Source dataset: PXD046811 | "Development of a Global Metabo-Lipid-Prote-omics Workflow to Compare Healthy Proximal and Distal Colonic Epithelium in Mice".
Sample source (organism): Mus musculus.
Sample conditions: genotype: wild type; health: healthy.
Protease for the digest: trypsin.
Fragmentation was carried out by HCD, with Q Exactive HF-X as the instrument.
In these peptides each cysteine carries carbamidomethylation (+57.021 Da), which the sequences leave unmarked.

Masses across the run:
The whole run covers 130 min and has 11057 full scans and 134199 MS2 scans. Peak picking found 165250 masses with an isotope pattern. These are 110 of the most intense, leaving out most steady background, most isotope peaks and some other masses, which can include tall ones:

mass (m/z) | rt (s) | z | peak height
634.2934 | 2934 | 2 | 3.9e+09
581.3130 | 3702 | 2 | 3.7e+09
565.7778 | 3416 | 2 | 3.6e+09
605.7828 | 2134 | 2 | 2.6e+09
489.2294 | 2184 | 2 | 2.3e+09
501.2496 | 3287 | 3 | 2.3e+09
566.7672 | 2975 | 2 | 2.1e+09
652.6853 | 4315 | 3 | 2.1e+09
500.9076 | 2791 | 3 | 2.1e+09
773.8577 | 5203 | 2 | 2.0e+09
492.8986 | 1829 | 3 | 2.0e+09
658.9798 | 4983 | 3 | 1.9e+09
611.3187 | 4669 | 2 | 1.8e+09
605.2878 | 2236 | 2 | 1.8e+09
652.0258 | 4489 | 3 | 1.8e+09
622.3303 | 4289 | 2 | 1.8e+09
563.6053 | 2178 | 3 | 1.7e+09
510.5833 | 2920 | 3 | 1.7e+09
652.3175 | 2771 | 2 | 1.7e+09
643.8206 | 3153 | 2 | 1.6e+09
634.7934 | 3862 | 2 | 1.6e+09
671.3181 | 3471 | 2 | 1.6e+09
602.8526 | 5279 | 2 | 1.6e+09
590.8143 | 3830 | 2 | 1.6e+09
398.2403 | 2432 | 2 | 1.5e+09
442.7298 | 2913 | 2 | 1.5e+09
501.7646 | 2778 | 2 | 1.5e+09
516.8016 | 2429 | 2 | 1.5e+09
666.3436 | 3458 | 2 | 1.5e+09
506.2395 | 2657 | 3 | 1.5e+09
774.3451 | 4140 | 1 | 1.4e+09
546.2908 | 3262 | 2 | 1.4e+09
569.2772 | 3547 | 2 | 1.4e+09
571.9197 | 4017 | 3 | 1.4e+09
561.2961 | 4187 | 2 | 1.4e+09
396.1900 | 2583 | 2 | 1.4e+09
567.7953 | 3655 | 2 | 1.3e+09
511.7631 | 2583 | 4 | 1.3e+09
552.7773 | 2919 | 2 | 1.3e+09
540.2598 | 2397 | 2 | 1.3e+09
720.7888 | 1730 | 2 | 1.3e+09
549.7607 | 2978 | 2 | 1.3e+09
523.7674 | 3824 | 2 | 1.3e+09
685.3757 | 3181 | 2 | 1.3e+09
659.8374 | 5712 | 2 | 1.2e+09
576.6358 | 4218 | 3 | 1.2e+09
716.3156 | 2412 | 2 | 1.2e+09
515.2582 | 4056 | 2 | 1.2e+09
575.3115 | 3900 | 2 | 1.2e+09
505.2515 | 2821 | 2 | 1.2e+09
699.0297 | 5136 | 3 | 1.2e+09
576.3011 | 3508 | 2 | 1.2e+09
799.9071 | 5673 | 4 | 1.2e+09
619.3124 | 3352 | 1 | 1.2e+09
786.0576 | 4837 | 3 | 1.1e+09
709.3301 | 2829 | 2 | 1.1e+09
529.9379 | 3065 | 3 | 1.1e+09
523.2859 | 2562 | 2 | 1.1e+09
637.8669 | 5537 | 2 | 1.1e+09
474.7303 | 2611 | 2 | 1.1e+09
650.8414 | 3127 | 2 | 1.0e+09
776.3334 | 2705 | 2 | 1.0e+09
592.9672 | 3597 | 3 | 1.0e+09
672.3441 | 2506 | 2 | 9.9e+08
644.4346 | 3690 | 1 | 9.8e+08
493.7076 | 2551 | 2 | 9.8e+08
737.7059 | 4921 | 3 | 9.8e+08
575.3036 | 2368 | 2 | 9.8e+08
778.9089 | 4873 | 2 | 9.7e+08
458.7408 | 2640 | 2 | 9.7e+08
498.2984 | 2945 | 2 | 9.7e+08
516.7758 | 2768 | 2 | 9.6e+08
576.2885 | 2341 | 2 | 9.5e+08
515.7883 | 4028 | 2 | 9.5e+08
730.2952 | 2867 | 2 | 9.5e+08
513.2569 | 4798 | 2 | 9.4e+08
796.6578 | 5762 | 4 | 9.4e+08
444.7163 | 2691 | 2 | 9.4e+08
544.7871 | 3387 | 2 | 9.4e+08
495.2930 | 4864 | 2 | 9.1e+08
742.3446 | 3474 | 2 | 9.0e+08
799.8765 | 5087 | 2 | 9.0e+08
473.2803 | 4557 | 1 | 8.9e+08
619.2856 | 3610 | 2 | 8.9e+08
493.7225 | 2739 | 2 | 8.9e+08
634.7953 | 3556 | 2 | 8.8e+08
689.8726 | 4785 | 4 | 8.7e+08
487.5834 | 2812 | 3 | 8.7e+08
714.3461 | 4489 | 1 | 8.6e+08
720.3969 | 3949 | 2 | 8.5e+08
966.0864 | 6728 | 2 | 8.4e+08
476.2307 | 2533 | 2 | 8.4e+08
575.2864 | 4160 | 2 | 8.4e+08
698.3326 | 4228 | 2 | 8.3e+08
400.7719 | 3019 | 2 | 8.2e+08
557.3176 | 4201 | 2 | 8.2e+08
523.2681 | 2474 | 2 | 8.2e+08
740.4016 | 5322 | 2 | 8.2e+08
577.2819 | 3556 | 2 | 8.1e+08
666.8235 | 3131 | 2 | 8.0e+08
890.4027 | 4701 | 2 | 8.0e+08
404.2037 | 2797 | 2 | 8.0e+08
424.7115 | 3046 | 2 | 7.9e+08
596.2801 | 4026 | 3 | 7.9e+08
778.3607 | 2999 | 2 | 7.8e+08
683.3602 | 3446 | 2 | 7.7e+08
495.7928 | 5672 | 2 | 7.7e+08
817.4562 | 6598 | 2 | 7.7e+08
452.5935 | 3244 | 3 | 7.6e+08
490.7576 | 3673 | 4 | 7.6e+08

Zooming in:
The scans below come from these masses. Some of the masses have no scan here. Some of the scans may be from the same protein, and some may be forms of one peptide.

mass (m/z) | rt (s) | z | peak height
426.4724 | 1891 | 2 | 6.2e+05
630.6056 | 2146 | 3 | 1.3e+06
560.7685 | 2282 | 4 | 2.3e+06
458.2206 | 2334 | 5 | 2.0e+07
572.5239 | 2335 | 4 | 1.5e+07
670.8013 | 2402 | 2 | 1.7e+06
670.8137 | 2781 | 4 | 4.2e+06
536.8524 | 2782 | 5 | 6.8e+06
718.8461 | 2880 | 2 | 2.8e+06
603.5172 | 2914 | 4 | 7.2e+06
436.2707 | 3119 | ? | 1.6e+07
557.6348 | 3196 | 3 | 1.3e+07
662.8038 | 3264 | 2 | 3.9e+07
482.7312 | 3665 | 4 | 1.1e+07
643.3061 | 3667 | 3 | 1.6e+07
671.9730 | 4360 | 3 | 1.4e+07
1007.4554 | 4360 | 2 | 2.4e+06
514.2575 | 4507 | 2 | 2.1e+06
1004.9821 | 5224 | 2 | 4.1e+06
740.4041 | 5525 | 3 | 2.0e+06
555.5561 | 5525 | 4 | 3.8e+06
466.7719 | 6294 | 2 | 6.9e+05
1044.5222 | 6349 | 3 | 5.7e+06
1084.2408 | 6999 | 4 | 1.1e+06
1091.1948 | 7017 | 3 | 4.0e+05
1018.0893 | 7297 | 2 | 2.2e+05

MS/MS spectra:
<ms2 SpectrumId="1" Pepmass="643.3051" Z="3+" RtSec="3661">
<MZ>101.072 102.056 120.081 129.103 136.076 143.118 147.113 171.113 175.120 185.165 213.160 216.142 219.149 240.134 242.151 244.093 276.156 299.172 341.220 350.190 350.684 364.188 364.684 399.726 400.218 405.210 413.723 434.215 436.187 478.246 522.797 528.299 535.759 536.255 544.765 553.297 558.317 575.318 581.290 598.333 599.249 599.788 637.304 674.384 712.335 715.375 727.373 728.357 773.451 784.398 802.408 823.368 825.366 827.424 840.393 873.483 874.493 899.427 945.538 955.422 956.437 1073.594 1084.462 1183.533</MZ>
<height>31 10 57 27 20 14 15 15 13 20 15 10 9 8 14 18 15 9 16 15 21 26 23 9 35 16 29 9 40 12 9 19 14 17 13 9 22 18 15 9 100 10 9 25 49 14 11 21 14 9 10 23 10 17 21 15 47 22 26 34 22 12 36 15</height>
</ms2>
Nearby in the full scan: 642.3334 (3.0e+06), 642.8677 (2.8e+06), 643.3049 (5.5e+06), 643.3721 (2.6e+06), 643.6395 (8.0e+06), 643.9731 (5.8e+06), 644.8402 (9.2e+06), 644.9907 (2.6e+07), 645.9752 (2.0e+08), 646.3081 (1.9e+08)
Leading candidate: QKGHFFVEDQIYCEK, probability 99%
Fragment annotation: 147.113 y1; 276.156 y2; 436.187 y3; 599.249 y4; 712.335 y5; 840.393 y6; 955.422 y7; 1084.462 y8; 1183.533 y9; 544.765 b9^2; 129.103 y1-H2O; 823.368 y6-NH3; 240.134 b2-NH3; 434.215 b4-NH3; 581.290 b5-NH3; 727.373 b6-H2O; 728.357 b6-NH3; 364.188 b6-H2O^2; 364.684 b6-NH3^2; 827.424 b7-NH3; 413.723 b7-H2O^2; 478.246 b8-H2O^2; 535.759 b9-H2O^2; 536.255 b9-NH3^2; 599.788 b10-H2O^2; 101.072 a1; 637.304 precursor-H2O^3; 242.151 internal QI; 244.093 internal DQ; 102.056 E immonium; 120.081 F immonium; 136.076 Y immonium
Likely co-fragmented peptide: VLQATVVAVGSGGK (2+, m/z 643.38): 213.160 b2; 341.220 b3; 405.210 y5; 575.318 y7; 674.384 y8; 773.451 y9; 945.538 y11; 1073.594 y12

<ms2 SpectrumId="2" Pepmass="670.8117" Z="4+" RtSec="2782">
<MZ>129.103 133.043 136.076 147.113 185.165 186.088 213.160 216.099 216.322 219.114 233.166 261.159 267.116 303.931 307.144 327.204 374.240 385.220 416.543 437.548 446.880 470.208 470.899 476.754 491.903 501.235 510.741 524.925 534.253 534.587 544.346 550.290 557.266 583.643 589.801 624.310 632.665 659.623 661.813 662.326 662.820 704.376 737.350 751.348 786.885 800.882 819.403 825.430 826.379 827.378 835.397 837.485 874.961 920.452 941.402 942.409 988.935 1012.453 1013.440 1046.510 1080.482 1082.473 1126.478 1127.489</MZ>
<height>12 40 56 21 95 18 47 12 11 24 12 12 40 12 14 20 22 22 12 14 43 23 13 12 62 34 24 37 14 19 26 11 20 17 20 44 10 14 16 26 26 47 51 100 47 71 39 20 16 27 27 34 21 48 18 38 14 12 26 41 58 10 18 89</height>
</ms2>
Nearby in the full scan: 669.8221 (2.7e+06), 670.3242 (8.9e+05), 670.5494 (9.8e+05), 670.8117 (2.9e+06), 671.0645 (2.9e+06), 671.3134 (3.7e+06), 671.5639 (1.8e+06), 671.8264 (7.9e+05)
Leading candidate: LRDHHRHPECYVCTDCGINLK, probability 99%
Fragment annotation: 147.113 y1; 374.240 y3; 544.346 y5; 704.376 y6; 819.403 y7; 920.452 y8; 1080.482 y9; 385.220 b3; 476.754 b7^2; 589.801 b9^2; 446.880 b10^3; 751.348 b11^2; 501.235 b11^3; 800.882 b12^2; 534.253 b12^3; 988.935 b15^2; 659.623 b15^3; 129.103 y1-H2O; 133.043 C(cam) immonium; 136.076 Y immonium; 534.587 b12^3+i
Likely co-fragmented peptide: LVNADGEAVYCK (2+, m/z 669.82): 213.160 b2; 307.144 y2; 327.204 b3; 470.208 y3; 826.379 y7; 941.402 y8; 1126.478 y10

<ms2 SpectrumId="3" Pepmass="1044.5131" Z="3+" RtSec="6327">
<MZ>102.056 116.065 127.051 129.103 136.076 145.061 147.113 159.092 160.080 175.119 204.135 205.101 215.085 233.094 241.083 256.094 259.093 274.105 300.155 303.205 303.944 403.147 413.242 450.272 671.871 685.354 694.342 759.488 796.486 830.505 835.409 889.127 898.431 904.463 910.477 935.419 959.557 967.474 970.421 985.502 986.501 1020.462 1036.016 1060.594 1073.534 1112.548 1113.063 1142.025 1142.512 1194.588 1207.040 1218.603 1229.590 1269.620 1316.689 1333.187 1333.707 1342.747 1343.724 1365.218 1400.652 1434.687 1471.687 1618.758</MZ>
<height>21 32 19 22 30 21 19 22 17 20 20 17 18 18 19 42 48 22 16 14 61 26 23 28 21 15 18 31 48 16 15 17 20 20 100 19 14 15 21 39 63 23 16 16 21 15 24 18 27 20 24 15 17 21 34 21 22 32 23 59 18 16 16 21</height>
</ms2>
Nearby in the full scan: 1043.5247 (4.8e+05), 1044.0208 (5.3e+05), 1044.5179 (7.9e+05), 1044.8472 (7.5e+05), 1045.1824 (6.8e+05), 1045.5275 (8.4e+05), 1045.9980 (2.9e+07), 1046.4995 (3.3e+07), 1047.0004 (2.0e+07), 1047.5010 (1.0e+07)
Leading candidate: GSEEPPVFLEIHYM[Oxidation]GSPNATEAPLVFVGK, probability 90%
Fragment annotation: 147.113 y1; 204.135 y2; 303.205 y3; 450.272 y4; 759.488 y7; 830.505 y8; 959.557 y9; 1060.594 y10; 1342.747 y13; 671.871 y13^2; 967.474 y18^2; 1218.603 y22^2; 1316.689 y24^2; 1365.218 y25^2; 145.061 b2; 274.105 b3; 403.147 b4; 129.103 y1-H2O; 127.051 b2-H2O; 256.094 b3-H2O; 1142.512 b21-H2O^2; 102.056 E immonium; 136.076 Y immonium

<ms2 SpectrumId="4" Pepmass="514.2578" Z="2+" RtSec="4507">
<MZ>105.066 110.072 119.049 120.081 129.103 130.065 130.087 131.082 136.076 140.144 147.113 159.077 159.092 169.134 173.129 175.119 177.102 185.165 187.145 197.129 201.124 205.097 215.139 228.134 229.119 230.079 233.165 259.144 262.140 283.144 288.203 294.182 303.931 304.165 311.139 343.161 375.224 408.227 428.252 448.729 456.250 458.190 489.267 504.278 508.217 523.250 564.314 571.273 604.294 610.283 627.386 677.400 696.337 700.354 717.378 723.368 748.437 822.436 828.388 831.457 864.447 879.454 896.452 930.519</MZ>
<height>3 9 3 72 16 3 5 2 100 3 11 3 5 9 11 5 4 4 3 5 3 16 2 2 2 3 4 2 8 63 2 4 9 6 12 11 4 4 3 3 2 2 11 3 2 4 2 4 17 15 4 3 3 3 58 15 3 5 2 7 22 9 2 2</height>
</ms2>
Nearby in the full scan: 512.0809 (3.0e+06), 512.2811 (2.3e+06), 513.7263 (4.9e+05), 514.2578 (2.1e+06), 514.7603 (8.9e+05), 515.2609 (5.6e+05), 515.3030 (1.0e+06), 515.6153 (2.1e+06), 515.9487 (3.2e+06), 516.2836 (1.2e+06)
Leading candidate: YFLDNLDK, probability 99%
Fragment annotation: 147.113 y1; 262.140 y2; 375.224 y3; 489.267 y4; 604.294 y5; 717.378 y6; 864.447 y7; 311.139 b2; 129.103 y1-H2O; 130.087 y1-NH3; 700.354 y6-NH3; 283.144 a2; 201.124 internal LD-CO; 228.134 internal NL; 229.119 internal LD; 230.079 internal DN; 343.161 internal LDN; 458.190 internal DNLD; 120.081 F immonium; 136.076 Y immonium
Likely co-fragmented peptide: FGVLSDNFK (2+, m/z 513.77): 205.097 b2; 294.182 y2; 304.165 b3; 408.227 y3; 504.278 b5; 523.250 y4; 610.283 y5; 723.368 y6; 822.436 y7; 879.454 y8

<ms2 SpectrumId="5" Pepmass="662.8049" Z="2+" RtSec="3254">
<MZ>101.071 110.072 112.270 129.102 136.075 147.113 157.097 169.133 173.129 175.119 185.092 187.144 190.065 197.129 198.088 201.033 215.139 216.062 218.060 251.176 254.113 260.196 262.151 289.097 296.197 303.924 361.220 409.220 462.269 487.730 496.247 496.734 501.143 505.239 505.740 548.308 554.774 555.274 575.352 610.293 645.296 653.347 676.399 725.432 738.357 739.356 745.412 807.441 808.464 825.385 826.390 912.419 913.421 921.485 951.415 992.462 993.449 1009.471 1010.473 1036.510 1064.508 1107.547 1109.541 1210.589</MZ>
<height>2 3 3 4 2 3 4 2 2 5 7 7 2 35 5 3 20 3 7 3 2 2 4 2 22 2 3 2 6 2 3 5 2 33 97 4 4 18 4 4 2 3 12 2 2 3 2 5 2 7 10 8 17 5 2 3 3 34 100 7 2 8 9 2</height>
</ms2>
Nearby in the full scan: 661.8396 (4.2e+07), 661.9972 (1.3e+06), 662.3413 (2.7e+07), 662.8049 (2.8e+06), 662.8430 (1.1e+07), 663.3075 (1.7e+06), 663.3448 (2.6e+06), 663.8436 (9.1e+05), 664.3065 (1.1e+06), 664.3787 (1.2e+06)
Leading candidate: GCADNMTLTVSR, probability 90%
Fragment annotation: 175.119 y1; 262.151 y2; 361.220 y3; 462.269 y4; 575.352 y5; 676.399 y6; 807.441 y7; 921.485 y8; 1036.510 y9; 1107.547 y10; 218.060 b2; 289.097 b3; 501.143 b5-NH3; 190.065 a2
Likely co-fragmented peptide: LTVPSSQNSSFR (2+, m/z 661.84): 215.139 b2; 409.220 y3; 610.293 y5; 738.357 y6; 825.385 y7; 912.419 y8; 1009.471 y9

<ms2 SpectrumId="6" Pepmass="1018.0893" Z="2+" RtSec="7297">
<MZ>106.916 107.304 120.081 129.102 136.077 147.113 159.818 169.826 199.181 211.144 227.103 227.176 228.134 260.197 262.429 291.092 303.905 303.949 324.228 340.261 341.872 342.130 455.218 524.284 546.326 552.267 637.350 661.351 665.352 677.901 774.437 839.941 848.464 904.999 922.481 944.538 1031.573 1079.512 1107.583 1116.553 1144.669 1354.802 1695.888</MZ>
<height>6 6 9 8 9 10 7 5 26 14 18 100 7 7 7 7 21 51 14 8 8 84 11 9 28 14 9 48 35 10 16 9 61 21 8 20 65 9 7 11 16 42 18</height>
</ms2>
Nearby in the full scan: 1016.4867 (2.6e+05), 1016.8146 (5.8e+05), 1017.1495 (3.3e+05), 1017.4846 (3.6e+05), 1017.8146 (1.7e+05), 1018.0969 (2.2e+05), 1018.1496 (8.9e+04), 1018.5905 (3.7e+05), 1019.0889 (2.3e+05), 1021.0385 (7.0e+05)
Leading candidate: no confident match

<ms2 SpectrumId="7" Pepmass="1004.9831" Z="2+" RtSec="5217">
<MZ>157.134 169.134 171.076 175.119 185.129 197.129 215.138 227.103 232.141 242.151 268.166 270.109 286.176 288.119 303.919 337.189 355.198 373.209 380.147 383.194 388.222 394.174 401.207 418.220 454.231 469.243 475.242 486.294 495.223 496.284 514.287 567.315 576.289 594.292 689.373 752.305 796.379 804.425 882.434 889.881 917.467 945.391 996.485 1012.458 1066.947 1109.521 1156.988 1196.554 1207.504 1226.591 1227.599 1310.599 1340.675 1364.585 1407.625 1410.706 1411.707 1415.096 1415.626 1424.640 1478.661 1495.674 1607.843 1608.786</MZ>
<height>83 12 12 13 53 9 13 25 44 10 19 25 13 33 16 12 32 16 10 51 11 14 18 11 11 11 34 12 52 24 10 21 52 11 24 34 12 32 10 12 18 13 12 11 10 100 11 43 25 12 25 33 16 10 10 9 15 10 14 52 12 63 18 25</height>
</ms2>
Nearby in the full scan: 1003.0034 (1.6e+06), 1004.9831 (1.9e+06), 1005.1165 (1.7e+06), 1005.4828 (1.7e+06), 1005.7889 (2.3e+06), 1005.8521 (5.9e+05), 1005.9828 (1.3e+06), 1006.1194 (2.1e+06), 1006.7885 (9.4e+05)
Leading candidate: EGTILANNSPCYITGWGR, probability 99%
Fragment annotation: 175.119 y1; 232.141 y2; 418.220 y3; 475.242 y4; 576.289 y5; 689.373 y6; 1109.521 y9; 1196.554 y10; 1310.599 y11; 1424.640 y12; 1495.674 y13; 288.119 b3; 401.207 b4; 514.287 b5; 1407.625 y12-NH3; 1478.661 y13-NH3; 270.109 b3-H2O; 383.194 b4-H2O; 567.315 b6-H2O; 796.379 b8-NH3; 882.434 b9-H2O; 373.209 a4; 486.294 a5; 157.134 internal LA-CO; 185.129 internal LA; 197.129 internal TI-H2O; 215.138 internal TI

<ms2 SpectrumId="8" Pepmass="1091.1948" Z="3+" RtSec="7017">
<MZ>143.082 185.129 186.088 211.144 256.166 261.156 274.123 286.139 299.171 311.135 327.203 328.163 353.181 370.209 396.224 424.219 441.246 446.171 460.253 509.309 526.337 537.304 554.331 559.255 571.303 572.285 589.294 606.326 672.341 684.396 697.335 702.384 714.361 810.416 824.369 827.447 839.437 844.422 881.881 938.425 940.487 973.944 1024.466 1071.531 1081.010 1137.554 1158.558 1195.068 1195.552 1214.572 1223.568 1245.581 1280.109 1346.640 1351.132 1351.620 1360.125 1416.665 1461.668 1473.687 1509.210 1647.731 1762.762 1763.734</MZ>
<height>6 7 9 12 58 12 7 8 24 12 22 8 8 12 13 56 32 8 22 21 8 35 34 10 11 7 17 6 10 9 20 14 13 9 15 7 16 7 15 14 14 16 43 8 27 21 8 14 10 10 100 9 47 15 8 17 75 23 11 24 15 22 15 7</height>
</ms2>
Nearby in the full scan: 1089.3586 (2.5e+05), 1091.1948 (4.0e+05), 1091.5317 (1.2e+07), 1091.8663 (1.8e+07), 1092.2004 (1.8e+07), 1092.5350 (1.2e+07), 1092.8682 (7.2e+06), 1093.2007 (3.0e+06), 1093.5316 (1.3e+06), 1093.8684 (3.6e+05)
Leading candidate: no confident match

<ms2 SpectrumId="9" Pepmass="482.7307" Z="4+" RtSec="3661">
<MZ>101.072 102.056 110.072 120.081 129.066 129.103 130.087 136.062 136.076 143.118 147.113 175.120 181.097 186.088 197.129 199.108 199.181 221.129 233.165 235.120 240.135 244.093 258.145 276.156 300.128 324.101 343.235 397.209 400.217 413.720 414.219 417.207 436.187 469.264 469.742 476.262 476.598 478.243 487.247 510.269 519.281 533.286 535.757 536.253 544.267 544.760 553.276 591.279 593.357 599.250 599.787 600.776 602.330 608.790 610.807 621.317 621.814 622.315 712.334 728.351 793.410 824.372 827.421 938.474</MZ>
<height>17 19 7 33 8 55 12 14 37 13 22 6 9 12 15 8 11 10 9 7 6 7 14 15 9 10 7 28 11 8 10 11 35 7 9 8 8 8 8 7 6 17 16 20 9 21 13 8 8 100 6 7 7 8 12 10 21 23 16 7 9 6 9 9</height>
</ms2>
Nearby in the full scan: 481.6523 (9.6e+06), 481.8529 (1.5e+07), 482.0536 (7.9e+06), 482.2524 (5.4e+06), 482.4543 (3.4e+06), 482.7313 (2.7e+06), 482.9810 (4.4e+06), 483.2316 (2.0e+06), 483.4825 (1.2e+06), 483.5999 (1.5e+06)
The same neutral mass as scan 1, at another charge and at about the same time. The peaks in common include scan 1's b9^2, y1, y2, y3, y4 and y5.
Leading candidate: QKGHFFVEDQIYCEK, probability 99%
Fragment annotation: 147.113 y1; 276.156 y2; 436.187 y3; 599.250 y4; 300.128 y4^2; 712.334 y5; 487.247 b8^2; 544.760 b9^2; 608.790 b10^2; 129.103 y1-H2O; 130.087 y1-NH3; 258.145 y2-H2O; 240.135 b2-NH3; 728.351 b6-NH3; 827.421 b7-NH3; 413.720 b7-H2O^2; 414.219 b7-NH3^2; 478.243 b8-H2O^2; 535.757 b9-H2O^2; 536.253 b9-NH3^2; 599.787 b10-H2O^2; 101.072 a1; 244.093 internal DQ; 324.101 internal YC; 102.056 E immonium; 110.072 H immonium; 120.081 F immonium; 136.076 Y immonium

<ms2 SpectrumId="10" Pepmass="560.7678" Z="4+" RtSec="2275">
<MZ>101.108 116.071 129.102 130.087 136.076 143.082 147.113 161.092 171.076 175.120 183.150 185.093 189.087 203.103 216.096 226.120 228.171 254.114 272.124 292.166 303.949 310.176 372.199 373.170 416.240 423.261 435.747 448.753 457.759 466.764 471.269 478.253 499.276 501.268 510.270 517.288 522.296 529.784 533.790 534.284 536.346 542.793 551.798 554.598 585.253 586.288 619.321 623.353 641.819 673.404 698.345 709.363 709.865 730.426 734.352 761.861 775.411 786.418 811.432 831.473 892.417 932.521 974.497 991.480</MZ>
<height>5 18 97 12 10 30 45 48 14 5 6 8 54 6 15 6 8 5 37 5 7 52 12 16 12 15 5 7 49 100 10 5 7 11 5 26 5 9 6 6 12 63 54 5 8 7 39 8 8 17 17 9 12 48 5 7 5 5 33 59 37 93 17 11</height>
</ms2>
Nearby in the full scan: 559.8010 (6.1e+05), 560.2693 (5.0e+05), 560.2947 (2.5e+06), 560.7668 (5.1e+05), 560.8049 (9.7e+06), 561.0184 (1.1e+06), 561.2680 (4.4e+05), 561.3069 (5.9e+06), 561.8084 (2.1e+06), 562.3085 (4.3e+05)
Leading candidate: RSAGVDDQENWHEGKENIR, probability 90%
Fragment annotation: 175.120 y1; 641.819 y10^2; 372.199 b4; 471.269 b5; 586.288 b6; 761.861 y12-NH3^2; 101.108 K immonium
Likely co-fragmented peptide: STTTGHLIYK (2+, m/z 560.80): 147.113 y1; 189.087 b2; 310.176 y2; 423.261 y3; 536.346 y4; 673.404 y5; 698.345 b7; 730.426 y6; 811.432 b8; 831.473 y7; 932.521 y8; 974.497 b9

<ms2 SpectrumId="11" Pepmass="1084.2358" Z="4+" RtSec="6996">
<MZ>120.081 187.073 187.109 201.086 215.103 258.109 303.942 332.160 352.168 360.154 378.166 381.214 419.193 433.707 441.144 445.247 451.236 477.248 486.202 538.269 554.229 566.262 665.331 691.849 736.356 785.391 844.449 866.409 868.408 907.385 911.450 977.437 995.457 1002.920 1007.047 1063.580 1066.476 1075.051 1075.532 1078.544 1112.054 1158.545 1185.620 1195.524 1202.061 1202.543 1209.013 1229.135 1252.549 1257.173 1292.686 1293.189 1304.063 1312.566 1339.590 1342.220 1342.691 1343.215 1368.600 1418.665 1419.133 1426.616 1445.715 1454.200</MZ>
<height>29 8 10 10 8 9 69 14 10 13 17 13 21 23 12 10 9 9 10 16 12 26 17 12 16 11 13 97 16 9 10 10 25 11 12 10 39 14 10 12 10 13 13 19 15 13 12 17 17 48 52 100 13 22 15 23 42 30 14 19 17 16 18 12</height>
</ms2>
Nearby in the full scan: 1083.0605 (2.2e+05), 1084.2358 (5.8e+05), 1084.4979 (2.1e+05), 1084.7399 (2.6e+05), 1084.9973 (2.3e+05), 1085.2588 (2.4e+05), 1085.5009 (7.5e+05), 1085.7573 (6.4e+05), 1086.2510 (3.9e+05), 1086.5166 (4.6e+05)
Leading candidate: ETFLQSMPASDHEFLN[Deamidated]HYLACMLVASSGEAEPMEQFSK as its M+1 isotope, probability 70% / ETFLQ[Deamidated]SMPASDHEFLNHYLACMLVASSGEAEPMEQFSK as its M+1 isotope, probability 15%
Fragment annotation for the first candidate: 381.214 y3; 866.409 y7; 433.707 y7^2; 995.457 y8; 1066.476 y9; 1195.524 y10; 1252.549 y11; 1339.590 y12; 1426.616 y13; 378.166 b3; 1312.566 b22^2; 977.437 y8-H2O; 360.154 b3-H2O; 1304.063 b22-NH3^2; 258.109 internal GEA; 486.202 internal PMEQ; 120.081 F immonium

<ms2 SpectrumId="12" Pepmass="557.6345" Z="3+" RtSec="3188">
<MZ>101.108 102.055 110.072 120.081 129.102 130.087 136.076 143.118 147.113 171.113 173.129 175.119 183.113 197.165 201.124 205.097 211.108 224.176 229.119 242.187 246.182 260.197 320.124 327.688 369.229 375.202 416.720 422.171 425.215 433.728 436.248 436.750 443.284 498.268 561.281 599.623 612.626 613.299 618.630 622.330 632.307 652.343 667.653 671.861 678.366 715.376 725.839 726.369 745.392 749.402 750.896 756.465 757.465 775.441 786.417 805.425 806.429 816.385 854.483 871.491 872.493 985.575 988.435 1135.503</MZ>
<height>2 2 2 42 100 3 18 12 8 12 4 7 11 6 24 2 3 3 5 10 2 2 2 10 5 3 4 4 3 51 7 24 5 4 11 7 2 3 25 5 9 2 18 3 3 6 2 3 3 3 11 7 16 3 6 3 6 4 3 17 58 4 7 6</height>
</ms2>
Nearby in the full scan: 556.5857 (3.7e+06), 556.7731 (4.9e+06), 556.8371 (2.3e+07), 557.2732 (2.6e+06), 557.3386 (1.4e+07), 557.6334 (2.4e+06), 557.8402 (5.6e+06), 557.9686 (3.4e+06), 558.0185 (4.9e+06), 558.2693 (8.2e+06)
Leading candidate: VAASVGNAQKLPICDK, probability 90%
Fragment annotation: 147.113 y1; 422.171 y3; 632.307 y5; 745.392 y6; 622.330 y11^2; 671.861 y12^2; 715.376 y13^2; 750.896 y14^2; 786.417 y15^2; 171.113 b2; 129.102 y1-H2O; 130.087 y1-NH3; 652.343 b8-H2O; 143.118 a2; 101.108 K immonium

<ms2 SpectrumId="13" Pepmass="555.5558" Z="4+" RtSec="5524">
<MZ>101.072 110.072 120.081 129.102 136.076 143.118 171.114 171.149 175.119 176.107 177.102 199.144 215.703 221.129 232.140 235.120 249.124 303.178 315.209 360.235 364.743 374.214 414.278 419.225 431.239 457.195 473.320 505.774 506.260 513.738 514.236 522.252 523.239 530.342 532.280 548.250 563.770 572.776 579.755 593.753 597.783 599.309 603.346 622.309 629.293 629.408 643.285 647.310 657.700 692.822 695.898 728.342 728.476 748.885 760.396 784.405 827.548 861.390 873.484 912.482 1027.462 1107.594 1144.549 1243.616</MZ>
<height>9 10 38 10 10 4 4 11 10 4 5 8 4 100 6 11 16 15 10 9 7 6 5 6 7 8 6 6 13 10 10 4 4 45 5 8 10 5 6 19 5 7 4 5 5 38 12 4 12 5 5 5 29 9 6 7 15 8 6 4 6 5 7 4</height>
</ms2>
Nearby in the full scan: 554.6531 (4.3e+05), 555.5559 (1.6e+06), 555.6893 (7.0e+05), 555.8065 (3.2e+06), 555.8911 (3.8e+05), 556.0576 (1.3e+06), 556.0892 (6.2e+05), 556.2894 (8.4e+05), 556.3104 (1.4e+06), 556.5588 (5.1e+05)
Leading candidate: TFYGLHQDFPSVVVVGLGKR, probability 99%
Fragment annotation: 175.119 y1; 360.235 y3; 473.320 y4; 530.342 y5; 629.408 y6; 315.209 y6^2; 728.476 y7; 364.743 y7^2; 827.548 y8; 414.278 y8^2; 603.346 y17^3; 657.700 y18^3; 249.124 b2; 221.129 a2; 143.118 internal GL-CO; 171.114 internal GL; 171.149 internal VV-CO; 199.144 internal VV; 101.072 Q immonium; 110.072 H immonium; 120.081 F immonium; 136.076 Y immonium
Likely co-fragmented peptide: KTCEEHQLCVVAVLPHILDTGAAGR (5+, m/z 555.69): 232.140 y2; 303.178 y3; 374.214 y4; 431.239 y5; 647.310 y7; 760.396 y8; 873.484 y9; 1107.594 y11

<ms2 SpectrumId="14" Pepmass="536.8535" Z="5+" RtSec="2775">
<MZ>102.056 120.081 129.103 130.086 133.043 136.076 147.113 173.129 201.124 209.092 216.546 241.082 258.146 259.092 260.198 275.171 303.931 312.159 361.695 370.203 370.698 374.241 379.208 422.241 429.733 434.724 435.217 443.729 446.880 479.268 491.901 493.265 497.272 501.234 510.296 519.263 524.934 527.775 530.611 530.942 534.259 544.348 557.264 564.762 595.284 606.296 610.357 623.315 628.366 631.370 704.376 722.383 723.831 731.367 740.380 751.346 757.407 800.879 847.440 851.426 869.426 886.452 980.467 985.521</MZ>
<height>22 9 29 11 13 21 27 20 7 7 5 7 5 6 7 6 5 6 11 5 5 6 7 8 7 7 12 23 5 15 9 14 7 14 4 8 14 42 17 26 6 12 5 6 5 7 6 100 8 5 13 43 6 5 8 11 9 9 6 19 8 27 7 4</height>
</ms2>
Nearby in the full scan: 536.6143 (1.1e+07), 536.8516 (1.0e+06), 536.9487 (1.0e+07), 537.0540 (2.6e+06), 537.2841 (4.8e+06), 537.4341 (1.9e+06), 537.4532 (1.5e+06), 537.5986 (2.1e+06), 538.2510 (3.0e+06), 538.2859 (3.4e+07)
Same neutral mass as scan 2, in a different charge state and at about the same time. Recurring here: scan 2's b11^2, b11^3, b12^2, b12^3, y1, y3, y5 and y6.
Leading candidate: LRDHHRHPECYVCTDCGINLK, probability 90%
Fragment annotation: 147.113 y1; 260.198 y2; 374.241 y3; 544.348 y5; 704.376 y6; 446.880 b10^3; 751.346 b11^2; 501.234 b11^3; 800.879 b12^2; 534.259 b12^3; 129.103 y1-H2O; 130.086 y1-NH3; 102.056 E immonium; 133.043 C(cam) immonium; 136.076 Y immonium
Likely co-fragmented peptide: KKELEEEVSNFQK (3+, m/z 536.61): 275.171 y2; 422.241 y3; 623.315 y5; 628.366 b5; 722.383 y6; 757.407 b6; 851.426 y7; 886.452 b7; 980.467 y8; 985.521 b8

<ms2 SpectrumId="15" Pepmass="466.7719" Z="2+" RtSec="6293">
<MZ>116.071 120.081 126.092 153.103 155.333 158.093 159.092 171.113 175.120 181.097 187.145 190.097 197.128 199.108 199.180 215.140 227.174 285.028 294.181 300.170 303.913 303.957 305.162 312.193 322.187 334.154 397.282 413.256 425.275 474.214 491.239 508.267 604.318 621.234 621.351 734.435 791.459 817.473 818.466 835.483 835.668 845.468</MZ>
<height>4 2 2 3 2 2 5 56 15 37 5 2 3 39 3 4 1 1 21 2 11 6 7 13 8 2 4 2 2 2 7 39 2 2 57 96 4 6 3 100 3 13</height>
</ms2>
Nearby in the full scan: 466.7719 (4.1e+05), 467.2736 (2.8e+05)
Leading candidate: PTLLWFR, probability 99%
Fragment annotation: 175.120 y1; 322.187 y2; 508.267 y3; 621.351 y4; 734.435 y5; 835.483 y6; 199.108 b2; 312.193 b3; 425.275 b4; 158.093 y1-NH3; 305.162 y2-NH3; 491.239 y3-NH3; 817.473 y6-H2O; 181.097 b2-H2O; 294.181 b3-H2O; 171.113 a2; 397.282 a4; 187.145 internal TL-CO; 197.128 internal TL-H2O; 199.180 internal LL-CO; 215.140 internal TL; 227.174 internal LL; 300.170 internal LW; 334.154 internal WF; 413.256 internal LLW; 120.081 F immonium; 159.092 W immonium

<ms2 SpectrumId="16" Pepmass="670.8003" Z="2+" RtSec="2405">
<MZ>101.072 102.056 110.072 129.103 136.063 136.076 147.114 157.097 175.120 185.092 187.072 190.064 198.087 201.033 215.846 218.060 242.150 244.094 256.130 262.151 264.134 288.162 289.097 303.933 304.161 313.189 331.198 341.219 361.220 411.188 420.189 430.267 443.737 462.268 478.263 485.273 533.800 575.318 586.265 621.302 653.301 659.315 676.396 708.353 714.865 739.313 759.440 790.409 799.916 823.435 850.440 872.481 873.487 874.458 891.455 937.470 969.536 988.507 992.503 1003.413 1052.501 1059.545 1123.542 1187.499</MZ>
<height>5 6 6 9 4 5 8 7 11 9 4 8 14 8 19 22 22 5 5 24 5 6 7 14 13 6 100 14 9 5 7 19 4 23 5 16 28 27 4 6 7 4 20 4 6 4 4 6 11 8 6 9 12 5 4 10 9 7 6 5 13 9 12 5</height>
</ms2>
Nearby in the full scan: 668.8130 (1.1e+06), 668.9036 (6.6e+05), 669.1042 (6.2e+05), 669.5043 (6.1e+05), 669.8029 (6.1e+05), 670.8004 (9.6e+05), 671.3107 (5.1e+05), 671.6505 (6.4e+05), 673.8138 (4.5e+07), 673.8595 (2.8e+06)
Compared with scan 5, the neutral mass is about 15.99 Da heavier. Shared peaks include that scan's b2, b3, y1, y2, y3, y4 and y6. Moved by the same mass: that scan's y7 to 823.435, y8 to 937.470, y9 to 1052.501, y10 to 1123.542.
Leading candidate: GCADNM[Oxidation]TLTVSR, probability 99%
Fragment annotation: 175.120 y1; 262.151 y2; 361.220 y3; 462.268 y4; 676.396 y6; 823.435 y7; 937.470 y8; 1052.501 y9; 1123.542 y10; 218.060 b2; 289.097 b3; 759.440 y7-CH4SO; 988.507 y9-CH4SO; 1059.545 y10-CH4SO; 190.064 a2

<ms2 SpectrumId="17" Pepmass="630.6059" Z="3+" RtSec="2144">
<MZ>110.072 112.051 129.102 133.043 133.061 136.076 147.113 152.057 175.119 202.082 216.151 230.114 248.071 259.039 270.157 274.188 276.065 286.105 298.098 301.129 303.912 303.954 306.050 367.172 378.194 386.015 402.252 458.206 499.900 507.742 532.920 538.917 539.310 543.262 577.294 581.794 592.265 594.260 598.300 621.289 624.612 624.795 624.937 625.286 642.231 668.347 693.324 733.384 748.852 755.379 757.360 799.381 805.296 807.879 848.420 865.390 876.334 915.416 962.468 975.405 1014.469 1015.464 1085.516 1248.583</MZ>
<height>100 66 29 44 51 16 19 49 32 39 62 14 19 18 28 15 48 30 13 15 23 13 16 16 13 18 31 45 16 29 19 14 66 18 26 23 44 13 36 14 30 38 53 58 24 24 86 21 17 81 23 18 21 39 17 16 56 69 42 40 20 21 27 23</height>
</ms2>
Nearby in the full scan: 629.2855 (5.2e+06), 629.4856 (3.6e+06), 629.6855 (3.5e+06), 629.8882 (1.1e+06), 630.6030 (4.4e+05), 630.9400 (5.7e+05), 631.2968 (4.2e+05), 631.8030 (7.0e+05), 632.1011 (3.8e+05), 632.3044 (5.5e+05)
Leading candidate: DCTQHYAVCSEHQVR, probability 99%
Fragment annotation: 175.119 y1; 274.188 y2; 402.252 y3; 539.310 y4; 270.157 y4^2; 668.347 y5; 755.379 y6; 378.194 y6^2; 915.416 y7; 458.206 y7^2; 1014.469 y8; 507.742 y8^2; 1085.516 y9; 543.262 y9^2; 1248.583 y10; 624.795 y10^2; 693.324 y11^2; 757.360 y12^2; 807.879 y13^2; 538.917 y13^3; 592.265 y14^3; 276.065 b2; 642.231 b5; 805.296 b6; 876.334 b7; 975.405 b8; 248.071 a2; 624.937 precursor-NH3^3; 230.114 internal TQ; 301.129 internal HY; 367.172 internal TQH; 110.072 H immonium; 133.043 C(cam) immonium; 136.076 Y immonium; 1015.464 y8+i

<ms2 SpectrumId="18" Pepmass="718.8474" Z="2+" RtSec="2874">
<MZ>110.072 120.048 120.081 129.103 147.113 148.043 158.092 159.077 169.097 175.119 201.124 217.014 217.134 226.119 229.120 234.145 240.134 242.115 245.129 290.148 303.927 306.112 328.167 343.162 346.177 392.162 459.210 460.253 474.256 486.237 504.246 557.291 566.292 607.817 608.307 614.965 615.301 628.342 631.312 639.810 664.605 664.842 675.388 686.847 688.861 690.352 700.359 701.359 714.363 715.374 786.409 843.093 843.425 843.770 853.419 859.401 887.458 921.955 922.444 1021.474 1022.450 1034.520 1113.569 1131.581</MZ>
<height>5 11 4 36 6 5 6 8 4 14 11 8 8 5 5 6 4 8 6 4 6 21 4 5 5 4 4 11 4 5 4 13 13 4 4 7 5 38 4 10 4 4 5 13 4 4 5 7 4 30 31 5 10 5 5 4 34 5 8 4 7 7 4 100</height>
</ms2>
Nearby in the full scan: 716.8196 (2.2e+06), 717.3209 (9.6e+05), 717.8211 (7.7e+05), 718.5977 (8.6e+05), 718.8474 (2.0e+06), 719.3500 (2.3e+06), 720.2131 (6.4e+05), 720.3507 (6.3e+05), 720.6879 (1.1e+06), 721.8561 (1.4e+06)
Leading candidate: SAM[Oxidation]PFTASPAPSTR, probability 99%
Fragment annotation: 175.119 y1; 460.253 y4; 628.342 y6; 715.374 y7; 786.409 y8; 887.458 y9; 1034.520 y10; 1131.581 y11; 566.292 y11^2; 639.810 y12^2; 159.077 b2; 306.112 b3; 158.092 y1-NH3; 1113.569 y11-H2O; 557.291 y11-H2O^2; 242.115 b3-CH4SO; 486.237 b5-CH4SO; 686.847 precursor-CH4SO^2; 169.097 internal PA; 217.134 internal PF-CO; 245.129 internal PF; 328.167 internal PFT-H2O; 346.177 internal PFT; 392.162 internal M[Oxidation]PF; 504.246 internal PFTAS; 120.081 F immonium

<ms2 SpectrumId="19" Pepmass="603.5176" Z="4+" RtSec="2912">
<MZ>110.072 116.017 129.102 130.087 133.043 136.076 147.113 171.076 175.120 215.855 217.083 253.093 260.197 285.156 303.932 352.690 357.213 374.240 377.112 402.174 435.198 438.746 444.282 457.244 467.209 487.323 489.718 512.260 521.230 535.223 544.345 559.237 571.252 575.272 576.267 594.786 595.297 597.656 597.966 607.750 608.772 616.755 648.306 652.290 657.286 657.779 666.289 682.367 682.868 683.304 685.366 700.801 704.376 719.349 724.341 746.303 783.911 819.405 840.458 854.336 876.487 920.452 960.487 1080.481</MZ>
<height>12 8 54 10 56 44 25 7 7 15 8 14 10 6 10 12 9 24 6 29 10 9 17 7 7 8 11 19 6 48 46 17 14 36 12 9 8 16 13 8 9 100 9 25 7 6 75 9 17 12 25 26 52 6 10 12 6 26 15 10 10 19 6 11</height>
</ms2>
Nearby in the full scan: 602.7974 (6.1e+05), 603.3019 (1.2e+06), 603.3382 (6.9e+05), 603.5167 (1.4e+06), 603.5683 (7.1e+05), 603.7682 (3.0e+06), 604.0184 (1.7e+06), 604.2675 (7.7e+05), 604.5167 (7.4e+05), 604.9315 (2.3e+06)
Against scan 2, the neutral mass is about 269.18 Da lighter. Recurring here: that scan's y1, y3, y5, y6, y7, y8 and y9. Moved by the same mass, divided by the ion's charge: scan 2's b11^2 to 616.755 (b9^2 here), b12^2 to 666.289 (b10^2 here), b15^2 to 854.336 (b13^2 here).
Leading candidate: DHHRHPECYVCTDCGINLK, probability 99%
Fragment annotation: 147.113 y1; 260.197 y2; 374.240 y3; 487.323 y4; 544.345 y5; 704.376 y6; 352.690 y6^2; 819.405 y7; 920.452 y8; 1080.481 y9; 253.093 b2; 535.223 b8^2; 616.755 b9^2; 666.289 b10^2; 746.303 b11^2; 854.336 b13^2; 129.102 y1-H2O; 130.087 y1-NH3; 357.213 y3-NH3; 607.750 b9-H2O^2; 657.286 b10-H2O^2; 657.779 b10-NH3^2; 217.083 internal TD; 285.156 internal GIN; 377.112 internal CTD; 110.072 H immonium; 133.043 C(cam) immonium; 136.076 Y immonium

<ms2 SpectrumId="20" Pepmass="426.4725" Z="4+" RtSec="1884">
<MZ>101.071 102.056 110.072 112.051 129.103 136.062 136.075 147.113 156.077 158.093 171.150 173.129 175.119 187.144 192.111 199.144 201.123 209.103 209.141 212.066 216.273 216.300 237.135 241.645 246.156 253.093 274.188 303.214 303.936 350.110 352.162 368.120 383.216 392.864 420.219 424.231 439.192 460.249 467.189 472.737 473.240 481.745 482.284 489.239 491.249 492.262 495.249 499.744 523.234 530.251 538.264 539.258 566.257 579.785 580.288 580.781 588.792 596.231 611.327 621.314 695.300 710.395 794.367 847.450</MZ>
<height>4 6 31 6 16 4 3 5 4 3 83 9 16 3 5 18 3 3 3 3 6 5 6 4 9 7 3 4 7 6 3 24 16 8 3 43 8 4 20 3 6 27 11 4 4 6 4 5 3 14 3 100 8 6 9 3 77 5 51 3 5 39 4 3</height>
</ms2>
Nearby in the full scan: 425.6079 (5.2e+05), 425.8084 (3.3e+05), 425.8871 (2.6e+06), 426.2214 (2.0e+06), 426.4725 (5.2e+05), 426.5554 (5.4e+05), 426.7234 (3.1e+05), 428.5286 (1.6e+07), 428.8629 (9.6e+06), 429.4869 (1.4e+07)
Leading candidate: Q[Deamidated]KIM[Oxidation]TICTIDVHAR, probability 20% / QKIM[Oxidation]TICTIDVHAR as its M+1 isotope, probability 10%
Fragment annotation for the first candidate: 175.119 y1; 246.156 y2; 383.216 y3; 192.111 y3^2; 482.284 y4; 241.645 y4^2; 710.395 y6; 158.093 y1-NH3; 580.288 y5-NH3; 102.056 a1; 110.072 H immonium

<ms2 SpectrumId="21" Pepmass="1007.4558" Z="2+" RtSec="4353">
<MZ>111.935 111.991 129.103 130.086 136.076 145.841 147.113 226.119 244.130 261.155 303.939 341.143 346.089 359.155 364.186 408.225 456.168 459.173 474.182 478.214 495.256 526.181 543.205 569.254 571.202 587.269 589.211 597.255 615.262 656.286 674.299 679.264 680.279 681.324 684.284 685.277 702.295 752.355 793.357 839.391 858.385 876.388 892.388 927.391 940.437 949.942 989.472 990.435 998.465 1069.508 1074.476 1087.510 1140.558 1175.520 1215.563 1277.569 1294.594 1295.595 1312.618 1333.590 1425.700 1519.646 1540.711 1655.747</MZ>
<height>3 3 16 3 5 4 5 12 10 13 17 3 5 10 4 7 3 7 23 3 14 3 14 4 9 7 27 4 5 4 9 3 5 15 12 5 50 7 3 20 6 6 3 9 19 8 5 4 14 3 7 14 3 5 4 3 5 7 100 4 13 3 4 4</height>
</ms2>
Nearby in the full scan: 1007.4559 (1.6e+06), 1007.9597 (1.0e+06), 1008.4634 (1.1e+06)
Leading candidate: DKDDDLPQFTSAGESFNK, probability 99%
Fragment annotation: 147.113 y1; 261.155 y2; 408.225 y3; 495.256 y4; 681.324 y6; 752.355 y7; 839.391 y8; 940.437 y9; 1087.510 y10; 1215.563 y11; 1312.618 y12; 1425.700 y13; 1655.747 y15; 949.942 y17^2; 244.130 b2; 359.155 b3; 474.182 b4; 589.211 b5; 702.295 b6; 1074.476 b9; 1175.520 b10; 1333.590 b12; 1519.646 b14; 129.103 y1-H2O; 130.086 y1-NH3; 1294.594 y12-H2O; 1295.595 y12-NH3; 226.119 b2-H2O; 341.143 b3-H2O; 456.168 b4-H2O; 571.202 b5-H2O; 684.284 b6-H2O; 674.299 a6; 346.089 internal DDD; 459.173 internal DDDL

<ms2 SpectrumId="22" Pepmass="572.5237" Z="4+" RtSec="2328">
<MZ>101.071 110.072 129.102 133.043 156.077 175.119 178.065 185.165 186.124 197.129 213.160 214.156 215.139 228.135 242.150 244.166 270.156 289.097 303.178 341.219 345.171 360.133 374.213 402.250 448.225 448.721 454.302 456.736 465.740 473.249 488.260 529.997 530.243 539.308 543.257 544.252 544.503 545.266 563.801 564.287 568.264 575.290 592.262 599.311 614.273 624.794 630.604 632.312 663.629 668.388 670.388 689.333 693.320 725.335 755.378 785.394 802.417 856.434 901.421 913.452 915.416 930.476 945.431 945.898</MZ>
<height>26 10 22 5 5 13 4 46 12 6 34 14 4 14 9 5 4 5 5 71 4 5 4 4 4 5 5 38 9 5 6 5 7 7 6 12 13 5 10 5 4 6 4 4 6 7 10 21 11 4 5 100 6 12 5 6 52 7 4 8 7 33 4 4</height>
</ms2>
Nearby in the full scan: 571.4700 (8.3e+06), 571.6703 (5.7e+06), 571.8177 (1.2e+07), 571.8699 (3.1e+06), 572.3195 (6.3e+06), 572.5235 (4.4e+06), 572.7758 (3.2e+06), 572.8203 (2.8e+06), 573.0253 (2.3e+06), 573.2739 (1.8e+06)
Against scan 17, the neutral mass is about 397.27 Da heavier. The peaks in common include that scan's y4, y4^2, y6, y7, y9^2, y10^2, y11^2 and y14^3.
Leading candidate: IGKVDCTQHYAVCSEHQVR, probability 90%
Fragment annotation: 175.119 y1; 402.250 y3; 539.308 y4; 270.156 y4^2; 755.378 y6; 915.416 y7; 543.257 y9^2; 624.794 y10^2; 693.320 y11^2; 592.262 y14^3; 630.604 y15^3; 663.629 y16^3; 529.997 y17^4; 725.335 y18^3; 544.252 y18^4; 568.264 precursor-NH3^4; 101.071 Q immonium; 110.072 H immonium; 133.043 C(cam) immonium; 530.243 y17^4+i; 544.503 y18^4+i
Likely co-fragmented peptide: IVQIGGSNAQR (2+, m/z 571.82): 213.160 b2; 303.178 y2; 341.219 b3; 374.213 y3; 454.302 b4; 488.260 y4; 575.290 y5; 632.312 y6; 689.333 y7; 802.417 y8; 930.476 y9

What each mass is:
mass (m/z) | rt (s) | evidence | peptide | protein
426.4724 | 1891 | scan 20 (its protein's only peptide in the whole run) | Q[Deamidated]KIM[Oxidation]TICTIDVHAR (only a guess) | Dnah9, if the peptide is right (rests on one peptide)
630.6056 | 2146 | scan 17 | DCTQHYAVCSEHQVR | Txndc5
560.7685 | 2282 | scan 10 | RSAGVDDQENWHEGKENIR | Lap3
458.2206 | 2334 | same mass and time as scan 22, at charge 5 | IGKVDCTQHYAVCSEHQVR | Txndc5
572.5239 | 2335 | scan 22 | IGKVDCTQHYAVCSEHQVR | Txndc5
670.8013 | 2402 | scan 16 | GCADNM[Oxidation]TLTVSR | Pdlim1
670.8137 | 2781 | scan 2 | LRDHHRHPECYVCTDCGINLK | Pdlim1
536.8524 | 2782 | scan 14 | LRDHHRHPECYVCTDCGINLK | Pdlim1
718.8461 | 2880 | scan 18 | SAM[Oxidation]PFTASPAPSTR | Pdlim1
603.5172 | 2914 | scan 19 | DHHRHPECYVCTDCGINLK | Pdlim1
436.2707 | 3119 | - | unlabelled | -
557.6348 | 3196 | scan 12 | VAASVGNAQKLPICDK | Pdlim1
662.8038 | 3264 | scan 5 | GCADNMTLTVSR | Pdlim1
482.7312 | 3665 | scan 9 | QKGHFFVEDQIYCEK | Pdlim1
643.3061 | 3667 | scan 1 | QKGHFFVEDQIYCEK | Pdlim1
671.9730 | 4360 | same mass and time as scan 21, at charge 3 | DKDDDLPQFTSAGESFNK | Lap3
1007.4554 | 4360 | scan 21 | DKDDDLPQFTSAGESFNK | Lap3
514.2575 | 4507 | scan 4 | YFLDNLDK | Gna13
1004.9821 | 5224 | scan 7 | EGTILANNSPCYITGWGR | Cela1
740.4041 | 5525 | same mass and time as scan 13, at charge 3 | TFYGLHQDFPSVVVVGLGKR | Lap3
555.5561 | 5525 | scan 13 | TFYGLHQDFPSVVVVGLGKR | Lap3
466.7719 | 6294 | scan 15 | PTLLWFR | Txndc5
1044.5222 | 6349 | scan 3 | GSEEPPVFLEIHYM[Oxidation]GSPNATEAPLVFVGK | Lap3
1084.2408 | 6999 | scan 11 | ETFLQSMPASDHEFLN[Deamidated]HYLACMLVASSGEAEPMEQFSK as its M+1 isotope (uncertain) | Trappc8
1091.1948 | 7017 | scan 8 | unlabelled | -
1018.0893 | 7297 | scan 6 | unlabelled | -

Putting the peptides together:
- Scans 1, 2, 5, 9, 12, 14, 16, 18 and 19: 6 peptides of PDZ and LIM domain protein 1 (Pdlim1, O70400). These scans cover residues 72-83, 123-136, 245-260 and 272-307 of its 327 residues.
- Scans 3, 10, 13 and 21: 4 peptides of Cytosol aminopeptidase (Lap3, Q9CPY7). These scans cover residues 44-61, 85-122 and 254-282 of its 519 residues.
- Scans 15, 17 and 22: 3 peptides of Thioredoxin domain-containing protein 5 (Txndc5, Q91W90). These scans cover residues 228-246 and 249-255 of its 417 residues.